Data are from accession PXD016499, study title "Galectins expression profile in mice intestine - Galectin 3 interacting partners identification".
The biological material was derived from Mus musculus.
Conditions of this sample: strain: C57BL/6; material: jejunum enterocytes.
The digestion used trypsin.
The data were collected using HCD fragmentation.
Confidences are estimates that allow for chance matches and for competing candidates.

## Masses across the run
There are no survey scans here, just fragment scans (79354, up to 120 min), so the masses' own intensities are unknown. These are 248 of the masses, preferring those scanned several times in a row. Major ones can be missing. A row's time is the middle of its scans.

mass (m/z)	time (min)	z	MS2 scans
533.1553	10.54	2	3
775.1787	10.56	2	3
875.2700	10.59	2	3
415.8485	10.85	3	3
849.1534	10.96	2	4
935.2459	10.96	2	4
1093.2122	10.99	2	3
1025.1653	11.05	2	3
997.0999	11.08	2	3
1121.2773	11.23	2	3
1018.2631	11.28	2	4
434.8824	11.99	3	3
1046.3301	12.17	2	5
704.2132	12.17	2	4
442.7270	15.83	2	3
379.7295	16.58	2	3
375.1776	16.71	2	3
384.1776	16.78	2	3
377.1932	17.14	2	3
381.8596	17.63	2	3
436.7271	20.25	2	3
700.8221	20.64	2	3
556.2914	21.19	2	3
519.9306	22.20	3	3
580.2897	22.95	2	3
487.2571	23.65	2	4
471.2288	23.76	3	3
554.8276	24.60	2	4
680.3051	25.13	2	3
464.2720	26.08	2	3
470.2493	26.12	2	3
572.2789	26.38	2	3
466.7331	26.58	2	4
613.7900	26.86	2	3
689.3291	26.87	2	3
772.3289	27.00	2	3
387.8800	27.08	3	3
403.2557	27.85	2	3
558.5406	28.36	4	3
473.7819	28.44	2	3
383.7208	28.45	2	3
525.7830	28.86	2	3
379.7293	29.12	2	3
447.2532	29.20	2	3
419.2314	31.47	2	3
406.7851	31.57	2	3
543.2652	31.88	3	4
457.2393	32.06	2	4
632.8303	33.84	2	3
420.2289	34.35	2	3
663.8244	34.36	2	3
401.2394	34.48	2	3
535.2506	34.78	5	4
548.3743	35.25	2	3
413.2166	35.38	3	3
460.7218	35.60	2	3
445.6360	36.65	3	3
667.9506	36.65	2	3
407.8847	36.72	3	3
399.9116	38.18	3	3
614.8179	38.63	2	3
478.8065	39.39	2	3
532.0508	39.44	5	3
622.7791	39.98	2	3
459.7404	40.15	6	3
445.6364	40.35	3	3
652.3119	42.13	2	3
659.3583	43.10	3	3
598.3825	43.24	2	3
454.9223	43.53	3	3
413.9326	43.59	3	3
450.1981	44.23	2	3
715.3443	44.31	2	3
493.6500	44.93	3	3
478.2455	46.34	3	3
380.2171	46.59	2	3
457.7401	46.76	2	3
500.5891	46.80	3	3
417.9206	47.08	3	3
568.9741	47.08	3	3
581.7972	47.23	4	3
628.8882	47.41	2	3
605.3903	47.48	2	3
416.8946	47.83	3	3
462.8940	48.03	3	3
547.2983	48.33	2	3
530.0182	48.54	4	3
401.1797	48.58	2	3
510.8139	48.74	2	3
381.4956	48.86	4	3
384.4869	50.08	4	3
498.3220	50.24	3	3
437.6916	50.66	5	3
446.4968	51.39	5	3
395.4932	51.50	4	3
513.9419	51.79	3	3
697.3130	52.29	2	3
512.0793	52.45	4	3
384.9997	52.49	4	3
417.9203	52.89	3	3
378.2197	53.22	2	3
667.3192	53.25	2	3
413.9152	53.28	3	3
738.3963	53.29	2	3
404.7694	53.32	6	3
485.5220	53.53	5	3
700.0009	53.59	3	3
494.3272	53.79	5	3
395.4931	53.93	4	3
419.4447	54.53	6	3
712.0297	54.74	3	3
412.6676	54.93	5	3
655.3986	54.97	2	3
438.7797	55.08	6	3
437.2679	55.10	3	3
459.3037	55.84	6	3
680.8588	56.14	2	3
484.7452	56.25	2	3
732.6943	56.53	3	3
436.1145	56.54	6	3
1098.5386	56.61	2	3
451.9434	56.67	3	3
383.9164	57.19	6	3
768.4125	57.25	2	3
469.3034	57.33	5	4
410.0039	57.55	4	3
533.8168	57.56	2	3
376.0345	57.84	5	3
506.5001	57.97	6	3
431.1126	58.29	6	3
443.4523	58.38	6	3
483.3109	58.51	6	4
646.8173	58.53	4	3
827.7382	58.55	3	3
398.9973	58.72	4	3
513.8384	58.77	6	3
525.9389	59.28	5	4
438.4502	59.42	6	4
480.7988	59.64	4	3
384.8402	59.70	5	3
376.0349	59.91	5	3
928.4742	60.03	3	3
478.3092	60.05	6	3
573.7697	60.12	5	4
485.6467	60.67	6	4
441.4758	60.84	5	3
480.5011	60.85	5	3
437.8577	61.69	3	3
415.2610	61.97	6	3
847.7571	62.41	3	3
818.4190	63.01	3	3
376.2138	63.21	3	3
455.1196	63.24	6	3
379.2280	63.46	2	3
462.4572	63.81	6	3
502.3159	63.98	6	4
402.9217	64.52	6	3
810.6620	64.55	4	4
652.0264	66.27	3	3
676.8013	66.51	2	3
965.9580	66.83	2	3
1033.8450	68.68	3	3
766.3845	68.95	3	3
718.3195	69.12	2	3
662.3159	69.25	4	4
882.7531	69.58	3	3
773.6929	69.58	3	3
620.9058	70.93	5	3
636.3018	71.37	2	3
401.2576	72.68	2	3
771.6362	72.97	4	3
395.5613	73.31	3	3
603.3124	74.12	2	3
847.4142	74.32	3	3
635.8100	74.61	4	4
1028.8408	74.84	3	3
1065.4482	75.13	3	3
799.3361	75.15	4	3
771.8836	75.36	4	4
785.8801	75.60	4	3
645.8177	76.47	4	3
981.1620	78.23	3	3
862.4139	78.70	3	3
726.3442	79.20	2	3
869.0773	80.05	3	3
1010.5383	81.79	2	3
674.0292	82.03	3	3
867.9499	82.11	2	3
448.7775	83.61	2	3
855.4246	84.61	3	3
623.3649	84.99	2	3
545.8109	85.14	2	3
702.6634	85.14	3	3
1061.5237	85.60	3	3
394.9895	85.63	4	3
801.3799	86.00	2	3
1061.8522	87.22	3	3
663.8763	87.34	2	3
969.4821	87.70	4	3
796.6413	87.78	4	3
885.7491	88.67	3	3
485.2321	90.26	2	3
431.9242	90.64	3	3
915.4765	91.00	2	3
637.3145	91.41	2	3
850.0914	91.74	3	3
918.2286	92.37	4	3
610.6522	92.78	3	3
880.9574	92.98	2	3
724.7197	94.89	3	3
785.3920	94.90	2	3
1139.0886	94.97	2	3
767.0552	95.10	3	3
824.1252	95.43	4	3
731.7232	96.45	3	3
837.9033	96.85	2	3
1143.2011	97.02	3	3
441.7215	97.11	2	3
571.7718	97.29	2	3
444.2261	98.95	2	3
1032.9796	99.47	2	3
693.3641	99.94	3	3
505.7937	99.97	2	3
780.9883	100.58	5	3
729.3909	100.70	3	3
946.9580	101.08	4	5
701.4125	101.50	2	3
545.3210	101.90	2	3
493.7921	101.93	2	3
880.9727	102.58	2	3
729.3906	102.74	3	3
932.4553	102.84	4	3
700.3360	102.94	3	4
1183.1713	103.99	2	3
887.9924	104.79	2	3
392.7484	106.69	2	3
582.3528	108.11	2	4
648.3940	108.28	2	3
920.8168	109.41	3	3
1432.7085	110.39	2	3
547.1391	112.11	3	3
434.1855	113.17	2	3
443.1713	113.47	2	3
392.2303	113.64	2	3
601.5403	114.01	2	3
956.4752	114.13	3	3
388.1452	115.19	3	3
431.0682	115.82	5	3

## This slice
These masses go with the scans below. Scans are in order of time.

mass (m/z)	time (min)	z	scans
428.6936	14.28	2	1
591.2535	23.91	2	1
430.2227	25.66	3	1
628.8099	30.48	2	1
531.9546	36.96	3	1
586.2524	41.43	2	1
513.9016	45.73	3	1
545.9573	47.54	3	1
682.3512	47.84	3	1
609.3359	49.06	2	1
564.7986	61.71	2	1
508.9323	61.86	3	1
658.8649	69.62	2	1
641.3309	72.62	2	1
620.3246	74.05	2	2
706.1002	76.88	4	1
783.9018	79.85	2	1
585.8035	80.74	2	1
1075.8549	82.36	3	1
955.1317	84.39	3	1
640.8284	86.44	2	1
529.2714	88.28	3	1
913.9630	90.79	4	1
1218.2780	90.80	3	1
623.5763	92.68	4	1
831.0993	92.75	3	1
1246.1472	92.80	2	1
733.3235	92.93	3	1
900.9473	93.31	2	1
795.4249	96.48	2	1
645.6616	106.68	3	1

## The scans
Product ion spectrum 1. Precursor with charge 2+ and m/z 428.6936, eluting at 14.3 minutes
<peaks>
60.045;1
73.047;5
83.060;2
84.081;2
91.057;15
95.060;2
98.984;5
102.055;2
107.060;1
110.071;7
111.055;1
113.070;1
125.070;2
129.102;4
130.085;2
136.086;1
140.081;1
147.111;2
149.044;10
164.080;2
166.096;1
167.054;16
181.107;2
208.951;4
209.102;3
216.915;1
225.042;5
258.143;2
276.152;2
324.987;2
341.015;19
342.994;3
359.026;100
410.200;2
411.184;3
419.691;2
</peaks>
Match: HANEEEK (probable)
Matched peaks: y1 at 147.111, y2 at 276.152, b2 at 209.102, y1-18 at 129.102, y1-17 at 130.085, y2-18 at 258.143, a2 at 181.107, p-18^2 at 419.691, imm. K-17 at 84.081, imm. E at 102.055, imm. H at 110.071

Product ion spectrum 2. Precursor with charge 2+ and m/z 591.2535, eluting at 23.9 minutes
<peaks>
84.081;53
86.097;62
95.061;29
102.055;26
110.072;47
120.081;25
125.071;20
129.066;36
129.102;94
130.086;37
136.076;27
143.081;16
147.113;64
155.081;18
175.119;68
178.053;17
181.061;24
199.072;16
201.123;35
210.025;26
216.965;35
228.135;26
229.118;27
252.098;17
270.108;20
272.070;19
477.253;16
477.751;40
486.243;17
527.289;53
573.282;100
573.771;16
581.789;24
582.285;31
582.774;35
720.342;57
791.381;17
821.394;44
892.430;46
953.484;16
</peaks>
Match: [+42.0106]-SC[+57.0215]ATFSSSHR (probable)
Matched peaks: y1 at 175.119, y4 at 486.243, y5 at 573.282, y6 at 720.342, y7 at 821.394, y8 at 892.430, b2-18 at 272.070, a1 at 102.055, imm. H at 110.072, imm. F at 120.081

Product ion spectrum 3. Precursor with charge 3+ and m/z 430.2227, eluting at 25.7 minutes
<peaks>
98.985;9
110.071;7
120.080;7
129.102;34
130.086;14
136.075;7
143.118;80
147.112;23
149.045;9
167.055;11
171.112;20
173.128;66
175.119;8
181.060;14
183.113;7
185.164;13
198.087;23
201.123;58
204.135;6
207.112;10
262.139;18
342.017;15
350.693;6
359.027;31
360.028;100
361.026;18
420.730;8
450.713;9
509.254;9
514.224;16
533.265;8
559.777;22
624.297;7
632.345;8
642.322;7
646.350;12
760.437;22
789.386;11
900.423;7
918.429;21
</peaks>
Match: AVTVEFKHDDK (confident)
Matched peaks: y1 at 147.112, y2 at 262.139, y4 at 514.224, y5 at 642.322, y6 at 789.386, y7 at 918.429, y8^2 at 509.254, y9^2 at 559.777, b2 at 171.112, y1-18 at 129.102, y1-17 at 130.086, y7-18 at 900.423, y7-18^2 at 450.713, a2 at 143.118, imm. H at 110.071, imm. F at 120.080

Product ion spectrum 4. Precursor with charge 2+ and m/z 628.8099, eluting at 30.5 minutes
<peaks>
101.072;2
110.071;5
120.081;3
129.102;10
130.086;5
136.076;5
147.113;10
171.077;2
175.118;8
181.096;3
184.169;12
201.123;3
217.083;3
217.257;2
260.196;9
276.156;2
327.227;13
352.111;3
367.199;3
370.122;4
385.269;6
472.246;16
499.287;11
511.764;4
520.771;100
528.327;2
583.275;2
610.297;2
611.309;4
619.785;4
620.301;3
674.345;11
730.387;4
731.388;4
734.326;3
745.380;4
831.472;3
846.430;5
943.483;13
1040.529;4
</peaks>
Match: TDPPTAPTTAER (confident)
Matched peaks: y1 at 175.118, y6 at 674.345, y7 at 745.380, y8 at 846.430, y9 at 943.483, y9^2 at 472.246, y10 at 1040.529, y10^2 at 520.771, b2 at 217.083, b6 at 583.275, y10-18^2 at 511.764, p-17^2 at 620.301, int PPTA at 367.199

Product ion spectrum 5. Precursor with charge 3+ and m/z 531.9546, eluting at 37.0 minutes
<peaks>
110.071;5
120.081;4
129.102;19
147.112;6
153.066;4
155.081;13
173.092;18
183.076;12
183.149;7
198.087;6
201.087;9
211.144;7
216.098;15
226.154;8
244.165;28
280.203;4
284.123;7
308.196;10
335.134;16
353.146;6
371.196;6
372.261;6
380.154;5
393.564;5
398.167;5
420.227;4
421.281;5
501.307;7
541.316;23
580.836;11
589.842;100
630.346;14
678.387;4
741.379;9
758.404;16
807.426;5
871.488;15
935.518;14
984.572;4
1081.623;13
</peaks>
Match: EATNPPIIQEEKPK (confident)
Matched peaks: y1 at 147.112, y2 at 244.165, y3 at 372.261, y4 at 501.307, y5 at 630.346, y6 at 758.404, y7 at 871.488, y8 at 984.572, y9 at 1081.623, y9^2 at 541.316, y10^2 at 589.842, b2 at 201.087, y1-18 at 129.102, y2-18 at 226.154, y6-17 at 741.379, y6-17^2 at 371.196, y10-18^2 at 580.836, b2-18 at 183.076, b3-18 at 284.123, b4-18 at 398.167, a2 at 173.092, int PI-28 at 183.149, int TN-18 at 198.087, int PI at 211.144, int TN at 216.098, int PPI at 308.196, int PPII at 421.281

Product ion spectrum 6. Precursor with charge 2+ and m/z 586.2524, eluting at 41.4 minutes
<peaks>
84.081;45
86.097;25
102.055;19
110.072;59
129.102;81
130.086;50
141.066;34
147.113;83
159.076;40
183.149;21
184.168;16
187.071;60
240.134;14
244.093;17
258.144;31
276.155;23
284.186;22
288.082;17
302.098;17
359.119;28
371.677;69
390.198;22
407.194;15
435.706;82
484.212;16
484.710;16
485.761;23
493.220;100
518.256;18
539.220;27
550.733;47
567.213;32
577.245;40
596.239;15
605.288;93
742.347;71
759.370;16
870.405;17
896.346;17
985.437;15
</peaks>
Match: ADDGAHSQNEK (confident)
Matched peaks: y1 at 147.113, y2 at 276.155, y3 at 390.198, y4 at 518.256, y5 at 605.288, y6 at 742.347, y6^2 at 371.677, y7^2 at 407.194, y8 at 870.405, y8^2 at 435.706, y9 at 985.437, y9^2 at 493.220, y10^2 at 550.733, b2 at 187.071, b3 at 302.098, b4 at 359.119, b6 at 567.213, b9 at 896.346, y1-18 at 129.102, y1-17 at 130.086, y2-18 at 258.144, y9-18^2 at 484.212, y9-17^2 at 484.710, a2 at 159.076, a6 at 539.220, p-18^2 at 577.245, int NE at 244.093, int DDG at 288.082, imm. K-17 at 84.081, imm. E at 102.055, imm. H at 110.072

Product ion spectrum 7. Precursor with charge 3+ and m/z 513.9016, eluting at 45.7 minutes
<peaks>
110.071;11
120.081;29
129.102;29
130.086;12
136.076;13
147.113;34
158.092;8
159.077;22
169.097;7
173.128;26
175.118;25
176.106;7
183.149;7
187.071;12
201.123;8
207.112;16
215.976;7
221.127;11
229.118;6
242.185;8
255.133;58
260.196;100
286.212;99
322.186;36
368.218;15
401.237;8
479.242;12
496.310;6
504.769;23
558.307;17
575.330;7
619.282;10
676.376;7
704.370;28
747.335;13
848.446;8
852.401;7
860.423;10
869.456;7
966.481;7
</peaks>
Match: DAVEC[+57.0215]LNYQHYK (likely)
Matched peaks: y1 at 147.113, y6 at 852.401, b2 at 187.071, y1-18 at 129.102, y1-17 at 130.086, a2 at 159.077, imm. H at 110.071, imm. Y at 136.076

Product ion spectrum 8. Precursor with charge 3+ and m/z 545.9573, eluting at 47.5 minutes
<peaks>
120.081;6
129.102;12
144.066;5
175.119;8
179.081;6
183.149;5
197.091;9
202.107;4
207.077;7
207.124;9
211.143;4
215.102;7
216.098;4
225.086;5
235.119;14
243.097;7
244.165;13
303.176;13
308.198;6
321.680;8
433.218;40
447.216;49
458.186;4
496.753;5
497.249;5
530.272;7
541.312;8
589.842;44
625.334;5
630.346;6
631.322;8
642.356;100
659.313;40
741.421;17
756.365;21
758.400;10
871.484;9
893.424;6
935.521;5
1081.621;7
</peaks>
Relative to scan 5, this peptide measures about 42.01 Da heavier. The peaks in common include scan 5's y2, y5, y6, y7, y9, y9^2 and y10^2. Shifted by that mass: that scan's b2 to 243.097.
Match: [+42.0106]-EATNPPIIQEEKPK (likely)
Matched peaks: y2 at 244.165, y5 at 630.346, y6 at 758.400, y7 at 871.484, y9 at 1081.621, y9^2 at 541.312, y10^2 at 589.842, b2 at 243.097, b4 at 458.186, y1-18 at 129.102, b2-18 at 225.086, a1 at 144.066, a2 at 215.102, int PPI at 308.198

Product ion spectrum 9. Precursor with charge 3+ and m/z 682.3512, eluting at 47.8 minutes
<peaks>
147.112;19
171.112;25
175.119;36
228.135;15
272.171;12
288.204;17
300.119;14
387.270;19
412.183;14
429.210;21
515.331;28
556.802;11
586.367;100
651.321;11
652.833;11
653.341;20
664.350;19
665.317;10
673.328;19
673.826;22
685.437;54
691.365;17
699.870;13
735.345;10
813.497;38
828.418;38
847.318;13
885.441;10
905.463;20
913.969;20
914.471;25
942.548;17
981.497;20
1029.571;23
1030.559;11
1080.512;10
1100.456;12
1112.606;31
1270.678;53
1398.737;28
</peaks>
Match: IGGTNVQGM[+57.0215]TSEQVAQVLR (possible) or [+57.0215]-IGGTNVQGMTSEQVAQVLR (unlikely)
Matched peaks for the first candidate: y1 at 175.119, y2 at 288.204, y3 at 387.270, y4 at 515.331, y5 at 586.367, y6 at 685.437, y7 at 813.497, y8 at 942.548, y9 at 1029.571, b2 at 171.112, b3 at 228.135, y10-18 at 1112.606, y10-18^2 at 556.802

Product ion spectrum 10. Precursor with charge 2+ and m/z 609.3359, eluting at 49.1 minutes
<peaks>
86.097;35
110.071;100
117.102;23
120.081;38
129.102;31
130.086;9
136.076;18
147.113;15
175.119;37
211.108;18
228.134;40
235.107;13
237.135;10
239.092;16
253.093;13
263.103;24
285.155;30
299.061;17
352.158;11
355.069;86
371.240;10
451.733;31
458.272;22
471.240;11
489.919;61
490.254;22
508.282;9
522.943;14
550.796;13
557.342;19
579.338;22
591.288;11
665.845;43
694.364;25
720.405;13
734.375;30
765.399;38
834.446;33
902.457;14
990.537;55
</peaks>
Match: VQGVNYVSPVR (confident)
Matched peaks: y1 at 175.119, y3 at 371.240, y4 at 458.272, y5 at 557.342, y6 at 720.405, y7 at 834.446, y9 at 990.537, b2 at 228.134, b3 at 285.155, y10-18^2 at 550.796, b2-17 at 211.108, imm. Y at 136.076

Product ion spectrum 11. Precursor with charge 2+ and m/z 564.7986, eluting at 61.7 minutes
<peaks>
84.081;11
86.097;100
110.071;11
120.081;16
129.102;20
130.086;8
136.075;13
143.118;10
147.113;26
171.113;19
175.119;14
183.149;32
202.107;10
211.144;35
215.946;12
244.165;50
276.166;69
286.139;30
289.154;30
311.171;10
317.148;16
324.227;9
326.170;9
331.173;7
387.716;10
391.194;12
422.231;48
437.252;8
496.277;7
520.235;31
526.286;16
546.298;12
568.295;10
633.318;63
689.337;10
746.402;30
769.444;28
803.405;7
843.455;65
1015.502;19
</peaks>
Match: LGDPLLEDTR (confident)
Matched peaks: y1 at 175.119, y2 at 276.166, y3 at 391.194, y4 at 520.235, y5 at 633.318, y6 at 746.402, y7 at 843.455, y7^2 at 422.231, y9 at 1015.502, b2 at 171.113, b3 at 286.139, b5 at 496.277, a2 at 143.118, int PL-28 at 183.149, int PL at 211.144, int PLL at 324.227, int DPL at 326.170, int PLLED at 568.295, imm. L/I at 86.097

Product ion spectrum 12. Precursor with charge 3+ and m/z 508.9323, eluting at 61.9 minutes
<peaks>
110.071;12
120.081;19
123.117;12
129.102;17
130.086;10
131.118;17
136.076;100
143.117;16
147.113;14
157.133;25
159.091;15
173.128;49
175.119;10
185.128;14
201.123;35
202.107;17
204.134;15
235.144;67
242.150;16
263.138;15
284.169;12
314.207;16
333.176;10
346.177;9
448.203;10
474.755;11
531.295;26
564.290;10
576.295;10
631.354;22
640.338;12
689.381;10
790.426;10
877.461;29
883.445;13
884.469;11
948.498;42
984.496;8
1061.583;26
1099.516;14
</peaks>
Match: LQALDTGWNELHK (confident)
Matched peaks: y1 at 147.113, y2 at 284.169, y5 at 640.338, y7 at 883.445, y8 at 984.496, y9 at 1099.516, b2 at 242.150, y1-18 at 129.102, y1-17 at 130.086, imm. H at 110.071, imm. W at 159.091
Likely interfering peptide: VYSILASTLKDEGK, 3+, precursor 508.62. Ions: y2 at 204.134, b2 at 263.138, y3 at 333.176, y4 at 448.203, y5 at 576.295, y6 at 689.381, y7 at 790.426, y8 at 877.461, y9 at 948.498, y10 at 1061.583

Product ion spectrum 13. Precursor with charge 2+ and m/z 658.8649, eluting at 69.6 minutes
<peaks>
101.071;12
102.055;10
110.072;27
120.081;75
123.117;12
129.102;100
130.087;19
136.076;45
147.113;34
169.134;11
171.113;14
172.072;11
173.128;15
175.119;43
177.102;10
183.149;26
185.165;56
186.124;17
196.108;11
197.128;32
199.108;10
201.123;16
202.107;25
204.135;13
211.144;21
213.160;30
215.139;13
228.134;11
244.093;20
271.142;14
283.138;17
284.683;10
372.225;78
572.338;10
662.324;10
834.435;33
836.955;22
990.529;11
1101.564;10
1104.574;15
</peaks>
Match: VLNGVSFEVPAGK (confident)
Matched peaks: y1 at 147.113, y2 at 204.135, y4 at 372.225, y8 at 834.435, y10 at 990.529, y11 at 1104.574, b2 at 213.160, y1-18 at 129.102, y1-17 at 130.087, y2-18 at 186.124, a2 at 185.165, int NGV at 271.142, imm. E at 102.055, imm. F at 120.081

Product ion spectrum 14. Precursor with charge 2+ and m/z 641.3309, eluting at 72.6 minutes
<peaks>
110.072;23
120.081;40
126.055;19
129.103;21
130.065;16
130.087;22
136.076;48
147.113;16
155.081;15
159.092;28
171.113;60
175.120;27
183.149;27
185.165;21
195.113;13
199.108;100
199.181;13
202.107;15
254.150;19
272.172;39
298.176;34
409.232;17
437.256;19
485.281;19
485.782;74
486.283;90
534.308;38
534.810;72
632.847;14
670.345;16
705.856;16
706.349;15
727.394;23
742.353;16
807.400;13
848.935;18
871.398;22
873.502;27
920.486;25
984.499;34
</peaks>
Match: [+26.0157]-TAVLETM[+15.9949]TAFR (likely)
Matched peaks: y1 at 175.120, y6 at 742.353, y7 at 871.398, y8 at 984.499, b2 at 199.108, b3 at 298.176, y7-64 at 807.400, y8-64 at 920.486, a2 at 171.113, imm. F at 120.081

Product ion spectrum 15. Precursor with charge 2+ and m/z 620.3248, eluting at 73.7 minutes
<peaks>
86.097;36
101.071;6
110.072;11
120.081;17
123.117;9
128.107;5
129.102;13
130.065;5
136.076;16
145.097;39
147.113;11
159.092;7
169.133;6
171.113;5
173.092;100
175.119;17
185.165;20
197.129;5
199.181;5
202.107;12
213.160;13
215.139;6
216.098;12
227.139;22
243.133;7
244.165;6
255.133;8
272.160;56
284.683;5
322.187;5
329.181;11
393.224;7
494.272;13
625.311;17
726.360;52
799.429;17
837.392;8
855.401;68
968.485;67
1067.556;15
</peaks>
Match: TAVLETMTAFR (confident)
Matched peaks: y1 at 175.119, y2 at 322.187, y3 at 393.224, y4 at 494.272, y5 at 625.311, y6 at 726.360, y7 at 855.401, y8 at 968.485, y9 at 1067.556, b2 at 173.092, b3 at 272.160, y7-18 at 837.392, a2 at 145.097, a3 at 244.165, int AV at 171.113, int VL-28 at 185.165, int VL at 213.160, int LE-28 at 215.139, int LE at 243.133, imm. L/I at 86.097, imm. F at 120.081

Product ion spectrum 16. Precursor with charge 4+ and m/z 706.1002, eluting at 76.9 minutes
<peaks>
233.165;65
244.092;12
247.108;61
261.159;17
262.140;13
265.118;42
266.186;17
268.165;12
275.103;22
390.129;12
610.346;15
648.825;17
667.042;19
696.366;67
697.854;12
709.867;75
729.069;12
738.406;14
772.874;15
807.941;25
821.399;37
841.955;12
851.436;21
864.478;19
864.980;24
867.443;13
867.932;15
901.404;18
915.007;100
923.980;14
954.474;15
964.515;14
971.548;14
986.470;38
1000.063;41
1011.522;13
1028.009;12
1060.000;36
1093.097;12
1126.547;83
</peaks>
Match: EYDDNGEGITIFRPLHLANKFEDK (probable)
Matched peaks: y2 at 262.140, y7 at 851.436, y8 at 964.515, y13^2 at 807.941, y14^2 at 864.478, y15^2 at 915.007, y15^3 at 610.346, y16^2 at 971.548, y17^2 at 1000.063, y17^3 at 667.042, y19^2 at 1093.097, y19^3 at 729.069, b2-18 at 275.103, b3-18 at 390.129, a2 at 265.118, int GEG at 244.092, y14^2 M+1 at 864.980

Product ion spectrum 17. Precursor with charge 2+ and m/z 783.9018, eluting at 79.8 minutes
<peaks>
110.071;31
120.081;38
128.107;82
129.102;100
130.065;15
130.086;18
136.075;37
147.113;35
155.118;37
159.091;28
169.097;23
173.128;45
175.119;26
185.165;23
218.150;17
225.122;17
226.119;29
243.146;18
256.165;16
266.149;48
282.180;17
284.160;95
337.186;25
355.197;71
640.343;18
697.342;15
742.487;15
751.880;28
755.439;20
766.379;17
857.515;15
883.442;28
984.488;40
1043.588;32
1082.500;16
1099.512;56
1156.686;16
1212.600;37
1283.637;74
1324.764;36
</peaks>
Compared with scan 12, this peptide measures about 42.01 Da heavier. The peaks in common include that scan's y1, y5, y7, y8 and y9. Moved by the same mass: scan 12's b2 to 284.160.
Match: [+42.0106]-LQALDTGWNELHK (probable)
Matched peaks: y1 at 147.113, y5 at 640.343, y7 at 883.442, y8 at 984.488, y9 at 1099.512, y10 at 1212.600, b2 at 284.160, b3 at 355.197, b11 at 1283.637, y1-18 at 129.102, y1-17 at 130.086, y12-18^2 at 697.342, b2-18 at 266.149, b3-18 at 337.186, a1 at 128.107, a2 at 256.165, imm. H at 110.071, imm. W at 159.091

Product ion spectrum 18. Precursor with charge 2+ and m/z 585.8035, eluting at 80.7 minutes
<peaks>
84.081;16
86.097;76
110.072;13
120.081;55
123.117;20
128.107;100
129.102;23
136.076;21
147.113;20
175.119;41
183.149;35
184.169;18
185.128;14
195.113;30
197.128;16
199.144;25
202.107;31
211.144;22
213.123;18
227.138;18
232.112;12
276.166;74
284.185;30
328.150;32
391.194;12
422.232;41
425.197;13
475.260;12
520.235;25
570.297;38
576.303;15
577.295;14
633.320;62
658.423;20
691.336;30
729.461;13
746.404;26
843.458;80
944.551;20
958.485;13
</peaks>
Relative to scan 11, the neutral mass is about 42.01 Da heavier. Recurring here: scan 11's y1, y2, y3, y4, y5, y6, y7 and y7^2. Shifted by that mass: that scan's b2 to 213.123, b3 to 328.150.
Match: [+42.0106]-LGDPLLEDTR (probable)
Matched peaks: y1 at 175.119, y2 at 276.166, y3 at 391.194, y4 at 520.235, y5 at 633.320, y6 at 746.404, y7 at 843.458, y7^2 at 422.232, y8 at 958.485, b2 at 213.123, b3 at 328.150, b2-18 at 195.113, a1 at 128.107, a2 at 185.128, p-17^2 at 577.295, int PL-28 at 183.149, int PL at 211.144, imm. L/I at 86.097

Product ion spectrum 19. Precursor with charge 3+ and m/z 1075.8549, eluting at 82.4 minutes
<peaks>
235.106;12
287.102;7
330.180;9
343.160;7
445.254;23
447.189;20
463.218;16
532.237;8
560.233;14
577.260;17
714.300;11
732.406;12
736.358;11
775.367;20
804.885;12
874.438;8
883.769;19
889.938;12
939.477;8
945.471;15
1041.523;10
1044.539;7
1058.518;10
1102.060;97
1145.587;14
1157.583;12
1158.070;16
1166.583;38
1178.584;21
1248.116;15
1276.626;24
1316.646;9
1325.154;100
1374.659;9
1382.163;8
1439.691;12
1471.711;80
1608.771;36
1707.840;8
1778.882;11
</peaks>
Match: FSIDNPGYEPEVVAVHPGGDTVAVGGTDGNVR (confident)
Matched peaks: y4 at 445.254, y8 at 775.367, y9 at 874.438, y10 at 945.471, y11 at 1044.539, y12 at 1145.587, y15 at 1374.659, y16 at 1471.711, y16^2 at 736.358, y17 at 1608.771, y17^2 at 804.885, y18 at 1707.840, y19 at 1778.882, y19^2 at 889.938, y20^2 at 939.477, y23^2 at 1102.060, y24^2 at 1166.583, y25^2 at 1248.116, y26^2 at 1276.626, y27^2 at 1325.154, y28^2 at 1382.163, y29^2 at 1439.691, b2 at 235.106, b4 at 463.218, b5 at 577.260, y24-18^2 at 1157.583, y24-17^2 at 1158.070, y27-17^2 at 1316.646, b3-18 at 330.180, b5-17 at 560.233, b7-17 at 714.300, int IDN at 343.160, int PGYE at 447.189

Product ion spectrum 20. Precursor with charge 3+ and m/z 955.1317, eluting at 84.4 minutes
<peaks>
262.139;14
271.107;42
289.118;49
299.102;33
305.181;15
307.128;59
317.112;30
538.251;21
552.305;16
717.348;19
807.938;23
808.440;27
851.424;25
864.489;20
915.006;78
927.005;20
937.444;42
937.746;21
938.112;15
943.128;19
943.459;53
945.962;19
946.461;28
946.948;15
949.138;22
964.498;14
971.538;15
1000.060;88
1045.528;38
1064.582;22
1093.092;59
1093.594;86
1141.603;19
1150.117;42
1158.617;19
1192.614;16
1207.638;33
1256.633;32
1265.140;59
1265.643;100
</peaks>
Compared with scan 16, the neutral mass is about 42.00 Da heavier. Recurring here: that scan's y7, y8, y13^2, y14^2, y15^2, y16^2, y17^2 and y19^2.
Match: [+42.0106]-EYDDNGEGITIFRPLHLANKFEDK (likely)
Matched peaks: y2 at 262.139, y4 at 538.251, y7 at 851.424, y8 at 964.498, y13^2 at 807.938, y14^2 at 864.489, y15^2 at 915.006, y16^2 at 971.538, y17^2 at 1000.060, y18^2 at 1064.582, y19^2 at 1093.092, y20^2 at 1150.117, y21^2 at 1207.638, y22^2 at 1265.140, y20-17^2 at 1141.603, y22-17^2 at 1256.633, b2-18 at 317.112, a2 at 307.128, p-18^3 at 949.138, y13^2 M+1 at 808.440, y19^2 M+1 at 1093.594, y22^2 M+1 at 1265.643

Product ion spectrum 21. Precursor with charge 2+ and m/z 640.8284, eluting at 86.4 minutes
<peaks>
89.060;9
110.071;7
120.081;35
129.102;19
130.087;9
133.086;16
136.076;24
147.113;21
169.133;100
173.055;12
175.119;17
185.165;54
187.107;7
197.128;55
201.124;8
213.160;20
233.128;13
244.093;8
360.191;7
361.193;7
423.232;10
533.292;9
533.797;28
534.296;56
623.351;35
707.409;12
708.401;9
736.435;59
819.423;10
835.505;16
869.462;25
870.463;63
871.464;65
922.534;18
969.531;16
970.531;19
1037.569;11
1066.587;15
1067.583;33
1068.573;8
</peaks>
Match: GDADSVLSLTFR (confident)
Matched peaks: y1 at 175.119, y3 at 423.232, y5 at 623.351, y6 at 736.435, y7 at 835.505, y8 at 922.534, y9 at 1037.569, b2 at 173.055, b3 at 244.093, imm. F at 120.081

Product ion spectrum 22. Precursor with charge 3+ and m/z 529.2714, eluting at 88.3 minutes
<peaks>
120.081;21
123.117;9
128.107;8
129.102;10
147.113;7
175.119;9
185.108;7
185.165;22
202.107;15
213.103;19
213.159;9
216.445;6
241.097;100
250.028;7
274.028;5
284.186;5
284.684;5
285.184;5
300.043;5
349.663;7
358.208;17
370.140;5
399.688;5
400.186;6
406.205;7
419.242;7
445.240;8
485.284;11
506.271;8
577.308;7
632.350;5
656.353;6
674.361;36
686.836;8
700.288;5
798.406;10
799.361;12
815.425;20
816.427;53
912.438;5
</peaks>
Match: VLFASQEIPASPFR with an aluminium ion in place of three protons (+23.958 Da) (unlocalised) (probable)
Matched peaks: y1 at 175.119, y3 at 419.242, y4 at 506.271, y5 at 577.308, y6 at 674.361, b2 at 213.159, b7 at 799.361, b8 at 912.438, y6-18 at 656.353, a2 at 185.165, imm. F at 120.081

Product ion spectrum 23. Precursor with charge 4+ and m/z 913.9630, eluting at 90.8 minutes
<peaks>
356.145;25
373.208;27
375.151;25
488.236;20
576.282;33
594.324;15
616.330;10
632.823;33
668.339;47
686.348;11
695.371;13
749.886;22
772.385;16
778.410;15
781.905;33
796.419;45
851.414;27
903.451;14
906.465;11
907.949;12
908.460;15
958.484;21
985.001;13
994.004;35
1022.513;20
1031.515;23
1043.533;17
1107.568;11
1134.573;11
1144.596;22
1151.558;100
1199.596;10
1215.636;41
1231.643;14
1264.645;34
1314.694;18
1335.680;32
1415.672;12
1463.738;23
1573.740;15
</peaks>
Match: unassigned

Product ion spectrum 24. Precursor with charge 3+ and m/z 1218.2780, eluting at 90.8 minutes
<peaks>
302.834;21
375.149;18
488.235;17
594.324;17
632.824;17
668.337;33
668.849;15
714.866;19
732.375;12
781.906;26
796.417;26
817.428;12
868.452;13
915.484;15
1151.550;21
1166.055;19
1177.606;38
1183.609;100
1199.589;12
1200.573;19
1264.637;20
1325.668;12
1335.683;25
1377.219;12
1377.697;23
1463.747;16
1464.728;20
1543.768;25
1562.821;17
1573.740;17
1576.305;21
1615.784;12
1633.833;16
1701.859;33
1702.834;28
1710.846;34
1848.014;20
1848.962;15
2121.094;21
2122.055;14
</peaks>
Match: Q[+0.9840]ASSQKPAWKDGSTATC[+57.0215]VLAVDNILYIANLGDSR as its M+2 isotope (unlikely) or QASSQ[+0.9840]KPAWKDGSTATC[+57.0215]VLAVDNILYIANLGDSR as its M+2 isotope (unlikely)
Matched peaks for the first candidate: y7 at 732.375, y13 at 1463.747, y14 at 1562.821, y14^2 at 781.906, y15 at 1633.833, y15^2 at 817.428, y22^2 at 1183.609, b4 at 375.149, b23-17^2 at 1200.573, b29-18^2 at 1543.768

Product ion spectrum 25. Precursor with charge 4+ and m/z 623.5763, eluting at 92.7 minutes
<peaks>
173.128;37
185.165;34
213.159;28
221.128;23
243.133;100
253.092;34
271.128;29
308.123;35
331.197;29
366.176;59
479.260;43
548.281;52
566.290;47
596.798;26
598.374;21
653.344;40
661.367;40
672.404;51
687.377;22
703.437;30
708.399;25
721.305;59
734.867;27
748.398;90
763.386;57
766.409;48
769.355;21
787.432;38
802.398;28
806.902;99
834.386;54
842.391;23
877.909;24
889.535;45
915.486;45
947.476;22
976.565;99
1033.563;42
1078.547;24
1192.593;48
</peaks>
Match: DHLLSISLSGYINYLDKNNPSK (confident)
Matched peaks: y3 at 331.197, y6 at 687.377, y7 at 802.398, y8 at 915.486, y9 at 1078.547, y10 at 1192.593, y10^2 at 596.798, y11^2 at 653.344, y12^2 at 734.867, y13^2 at 763.386, y14^2 at 806.902, b2 at 253.092, b3 at 366.176, b4 at 479.260, b5 at 566.290, b7 at 766.409, b5-18 at 548.281, b6-18 at 661.367, b7-18 at 748.398, int SGY at 308.123

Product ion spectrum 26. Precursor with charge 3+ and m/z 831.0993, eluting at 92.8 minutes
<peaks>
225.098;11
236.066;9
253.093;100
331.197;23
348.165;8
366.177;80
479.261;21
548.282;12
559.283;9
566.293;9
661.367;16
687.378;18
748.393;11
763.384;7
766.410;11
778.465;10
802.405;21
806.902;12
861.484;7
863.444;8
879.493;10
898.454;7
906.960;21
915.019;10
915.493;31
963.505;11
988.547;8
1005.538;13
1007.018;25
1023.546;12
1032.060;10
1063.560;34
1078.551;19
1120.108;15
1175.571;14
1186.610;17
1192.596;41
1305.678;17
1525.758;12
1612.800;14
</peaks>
The same neutral mass as scan 25, at another charge and at about the same time. The peaks in common include scan 25's y3, y6, y7, y8, y9, y10, y13^2 and y14^2.
Match: DHLLSISLSGYINYLDKNNPSK (confident)
Matched peaks: y3 at 331.197, y5 at 559.283, y6 at 687.378, y7 at 802.405, y8 at 915.493, y9 at 1078.551, y10 at 1192.596, y11 at 1305.678, y13 at 1525.758, y13^2 at 763.384, y14 at 1612.800, y14^2 at 806.902, y15^2 at 863.444, y16^2 at 906.960, y17^2 at 963.505, y18^2 at 1007.018, y19^2 at 1063.560, y20^2 at 1120.108, b2 at 253.093, b3 at 366.177, b4 at 479.261, b5 at 566.293, b7 at 766.410, b8 at 879.493, b10 at 1023.546, b11 at 1186.610, y8-17 at 898.454, y10-17 at 1175.571, b3-18 at 348.165, b5-18 at 548.282, b6-18 at 661.367, b7-18 at 748.393, b8-18 at 861.484, b10-18 at 1005.538, a2 at 225.098

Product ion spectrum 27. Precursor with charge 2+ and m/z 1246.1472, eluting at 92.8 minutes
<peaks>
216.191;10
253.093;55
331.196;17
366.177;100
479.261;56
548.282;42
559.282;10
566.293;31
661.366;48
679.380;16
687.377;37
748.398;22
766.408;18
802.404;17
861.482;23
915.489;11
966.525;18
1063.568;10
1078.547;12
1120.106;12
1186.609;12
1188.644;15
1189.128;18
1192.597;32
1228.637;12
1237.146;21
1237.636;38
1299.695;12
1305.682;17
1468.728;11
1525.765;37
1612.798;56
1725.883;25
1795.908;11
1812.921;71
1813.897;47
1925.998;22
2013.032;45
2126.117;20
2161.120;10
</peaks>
Same neutral mass as scan 25, at another charge and at about the same time. The peaks in common include that scan's b5, b7, y3, y6, y7, y8, y9 and y10.
Match: DHLLSISLSGYINYLDKNNPSK (confident)
Matched peaks: y3 at 331.196, y5 at 559.282, y6 at 687.377, y7 at 802.404, y8 at 915.489, y9 at 1078.547, y10 at 1192.597, y11 at 1305.682, y13 at 1525.765, y14 at 1612.798, y15 at 1725.883, y16 at 1812.921, y17 at 1925.998, y18 at 2013.032, y19 at 2126.117, y19^2 at 1063.568, y20^2 at 1120.106, y21^2 at 1188.644, b2 at 253.093, b3 at 366.177, b4 at 479.261, b5 at 566.293, b6 at 679.380, b7 at 766.408, b9 at 966.525, b11 at 1186.609, b12 at 1299.695, b5-18 at 548.282, b6-18 at 661.366, b7-18 at 748.398, b8-18 at 861.482, p-18^2 at 1237.146, p-17^2 at 1237.636

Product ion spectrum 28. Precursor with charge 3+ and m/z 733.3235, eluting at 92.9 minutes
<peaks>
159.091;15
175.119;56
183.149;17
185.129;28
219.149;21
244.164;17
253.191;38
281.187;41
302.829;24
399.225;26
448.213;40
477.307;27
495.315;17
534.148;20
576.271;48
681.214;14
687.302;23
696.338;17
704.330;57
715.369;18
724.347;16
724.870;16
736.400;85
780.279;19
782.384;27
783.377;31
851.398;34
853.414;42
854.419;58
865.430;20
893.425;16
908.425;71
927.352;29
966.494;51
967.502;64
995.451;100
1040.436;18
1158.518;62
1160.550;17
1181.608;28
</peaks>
Match: VFC[+57.0215]EEDFLYSGFQQSADR (confident)
Matched peaks: y1 at 175.119, y4 at 448.213, y5 at 576.271, y6 at 704.330, y7 at 851.398, y8 at 908.425, y9 at 995.451, y10 at 1158.518, b6 at 780.279, b7 at 927.352, b8 at 1040.436, y6-17 at 687.302, a2 at 219.149, int C[+57.0215]EED at 534.148

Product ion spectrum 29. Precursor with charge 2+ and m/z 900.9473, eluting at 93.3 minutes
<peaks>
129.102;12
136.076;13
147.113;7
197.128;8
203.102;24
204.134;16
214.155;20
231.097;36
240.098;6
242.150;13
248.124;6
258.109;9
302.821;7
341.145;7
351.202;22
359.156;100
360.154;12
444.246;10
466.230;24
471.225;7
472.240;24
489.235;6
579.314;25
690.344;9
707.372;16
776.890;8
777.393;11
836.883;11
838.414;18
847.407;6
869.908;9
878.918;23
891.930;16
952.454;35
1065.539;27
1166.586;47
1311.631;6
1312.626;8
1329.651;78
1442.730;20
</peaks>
Match: TEQIYTLNMQLDFGK (confident)
Matched peaks: y1 at 147.113, y2 at 204.134, y3 at 351.202, y4 at 466.230, y5 at 579.314, y6 at 707.372, y7 at 838.414, y8 at 952.454, y9 at 1065.539, y10 at 1166.586, y11 at 1329.651, y12 at 1442.730, b2 at 231.097, b3 at 359.156, b4 at 472.240, y1-18 at 129.102, y6-17 at 690.344, y11-18 at 1311.631, y11-17 at 1312.626, y13-18^2 at 776.890, y13-17^2 at 777.393, b3-18 at 341.145, a2 at 203.102, a4 at 444.246, int QI-28 at 214.155, int EQ-18 at 240.098, int QI at 242.150, int EQ at 258.109, imm. Y at 136.076

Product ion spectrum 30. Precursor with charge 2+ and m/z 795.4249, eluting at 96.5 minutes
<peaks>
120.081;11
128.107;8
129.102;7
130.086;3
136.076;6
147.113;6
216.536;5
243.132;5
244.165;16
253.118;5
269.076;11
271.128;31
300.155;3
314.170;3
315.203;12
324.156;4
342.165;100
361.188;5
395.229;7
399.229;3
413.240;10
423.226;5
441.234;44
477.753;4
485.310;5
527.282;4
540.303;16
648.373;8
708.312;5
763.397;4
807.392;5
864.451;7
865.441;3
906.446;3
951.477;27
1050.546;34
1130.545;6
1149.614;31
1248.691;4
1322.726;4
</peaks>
Match: [+42.0106]-LDAVVVSTDYGLAPK (probable)
Matched peaks: y1 at 147.113, y2 at 244.165, y3 at 315.203, y5 at 485.310, y6 at 648.373, y7 at 763.397, y8 at 864.451, y9 at 951.477, y10 at 1050.546, y11 at 1149.614, y12 at 1248.691, b2 at 271.128, b3 at 342.165, b4 at 441.234, b5 at 540.303, y1-18 at 129.102, y1-17 at 130.086, b2-18 at 253.118, b3-18 at 324.156, b4-18 at 423.226, a1 at 128.107, a2 at 243.132, a3 at 314.170, a4 at 413.240, imm. Y at 136.076

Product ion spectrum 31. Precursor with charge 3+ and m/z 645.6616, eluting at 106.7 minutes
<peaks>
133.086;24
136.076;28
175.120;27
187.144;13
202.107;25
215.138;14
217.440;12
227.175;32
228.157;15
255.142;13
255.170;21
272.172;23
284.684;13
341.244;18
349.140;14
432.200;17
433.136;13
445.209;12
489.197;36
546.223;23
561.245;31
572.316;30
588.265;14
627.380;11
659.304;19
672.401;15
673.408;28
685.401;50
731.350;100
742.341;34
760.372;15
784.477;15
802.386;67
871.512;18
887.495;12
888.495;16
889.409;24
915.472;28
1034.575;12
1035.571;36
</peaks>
Match: [+42.0106]-ETC[+57.0215]LITFLLAGIEC[+57.0215]PR (probable)
Matched peaks: y1 at 175.120, y2 at 272.172, y3 at 432.200, y4 at 561.245, y6 at 731.350, y7 at 802.386, y8 at 915.472, b3 at 433.136, b4 at 546.223, b5 at 659.304, y2-17 at 255.142, b6-18 at 742.341, b7-18 at 889.409, int IT-28 at 187.144, int IT at 215.138, int LI at 227.175

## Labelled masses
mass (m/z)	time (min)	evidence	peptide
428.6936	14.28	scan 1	HANEEEK
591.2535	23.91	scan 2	[+42.0106]-SC[+57.0215]ATFSSSHR
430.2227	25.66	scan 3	AVTVEFKHDDK
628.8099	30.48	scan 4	TDPPTAPTTAER
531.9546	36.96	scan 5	EATNPPIIQEEKPK
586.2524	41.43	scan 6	ADDGAHSQNEK
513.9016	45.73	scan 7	DAVEC[+57.0215]LNYQHYK (uncertain)
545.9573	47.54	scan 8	[+42.0106]-EATNPPIIQEEKPK (uncertain)
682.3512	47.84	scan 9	IGGTNVQGM[+57.0215]TSEQVAQVLR (only a guess)
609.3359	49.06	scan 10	VQGVNYVSPVR
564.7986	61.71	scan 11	LGDPLLEDTR
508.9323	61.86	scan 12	LQALDTGWNELHK
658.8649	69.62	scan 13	VLNGVSFEVPAGK
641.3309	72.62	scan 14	[+26.0157]-TAVLETM[+15.9949]TAFR (uncertain)
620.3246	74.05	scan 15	TAVLETMTAFR
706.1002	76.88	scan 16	EYDDNGEGITIFRPLHLANKFEDK
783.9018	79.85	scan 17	[+42.0106]-LQALDTGWNELHK
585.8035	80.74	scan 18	[+42.0106]-LGDPLLEDTR
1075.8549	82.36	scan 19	FSIDNPGYEPEVVAVHPGGDTVAVGGTDGNVR
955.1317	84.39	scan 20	[+42.0106]-EYDDNGEGITIFRPLHLANKFEDK (uncertain)
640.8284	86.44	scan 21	GDADSVLSLTFR
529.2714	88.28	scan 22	VLFASQEIPASPFR and an aluminium ion in place of three protons (+23.958 Da), position not fixed by the fragments
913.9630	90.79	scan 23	not assigned
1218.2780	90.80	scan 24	Q[+0.9840]ASSQKPAWKDGSTATC[+57.0215]VLAVDNILYIANLGDSR as its M+2 isotope (only a guess)
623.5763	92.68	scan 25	DHLLSISLSGYINYLDKNNPSK
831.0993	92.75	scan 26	DHLLSISLSGYINYLDKNNPSK
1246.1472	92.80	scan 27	DHLLSISLSGYINYLDKNNPSK
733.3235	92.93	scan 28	VFC[+57.0215]EEDFLYSGFQQSADR
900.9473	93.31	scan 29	TEQIYTLNMQLDFGK
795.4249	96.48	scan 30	[+42.0106]-LDAVVVSTDYGLAPK
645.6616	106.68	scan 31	[+42.0106]-ETC[+57.0215]LITFLLAGIEC[+57.0215]PR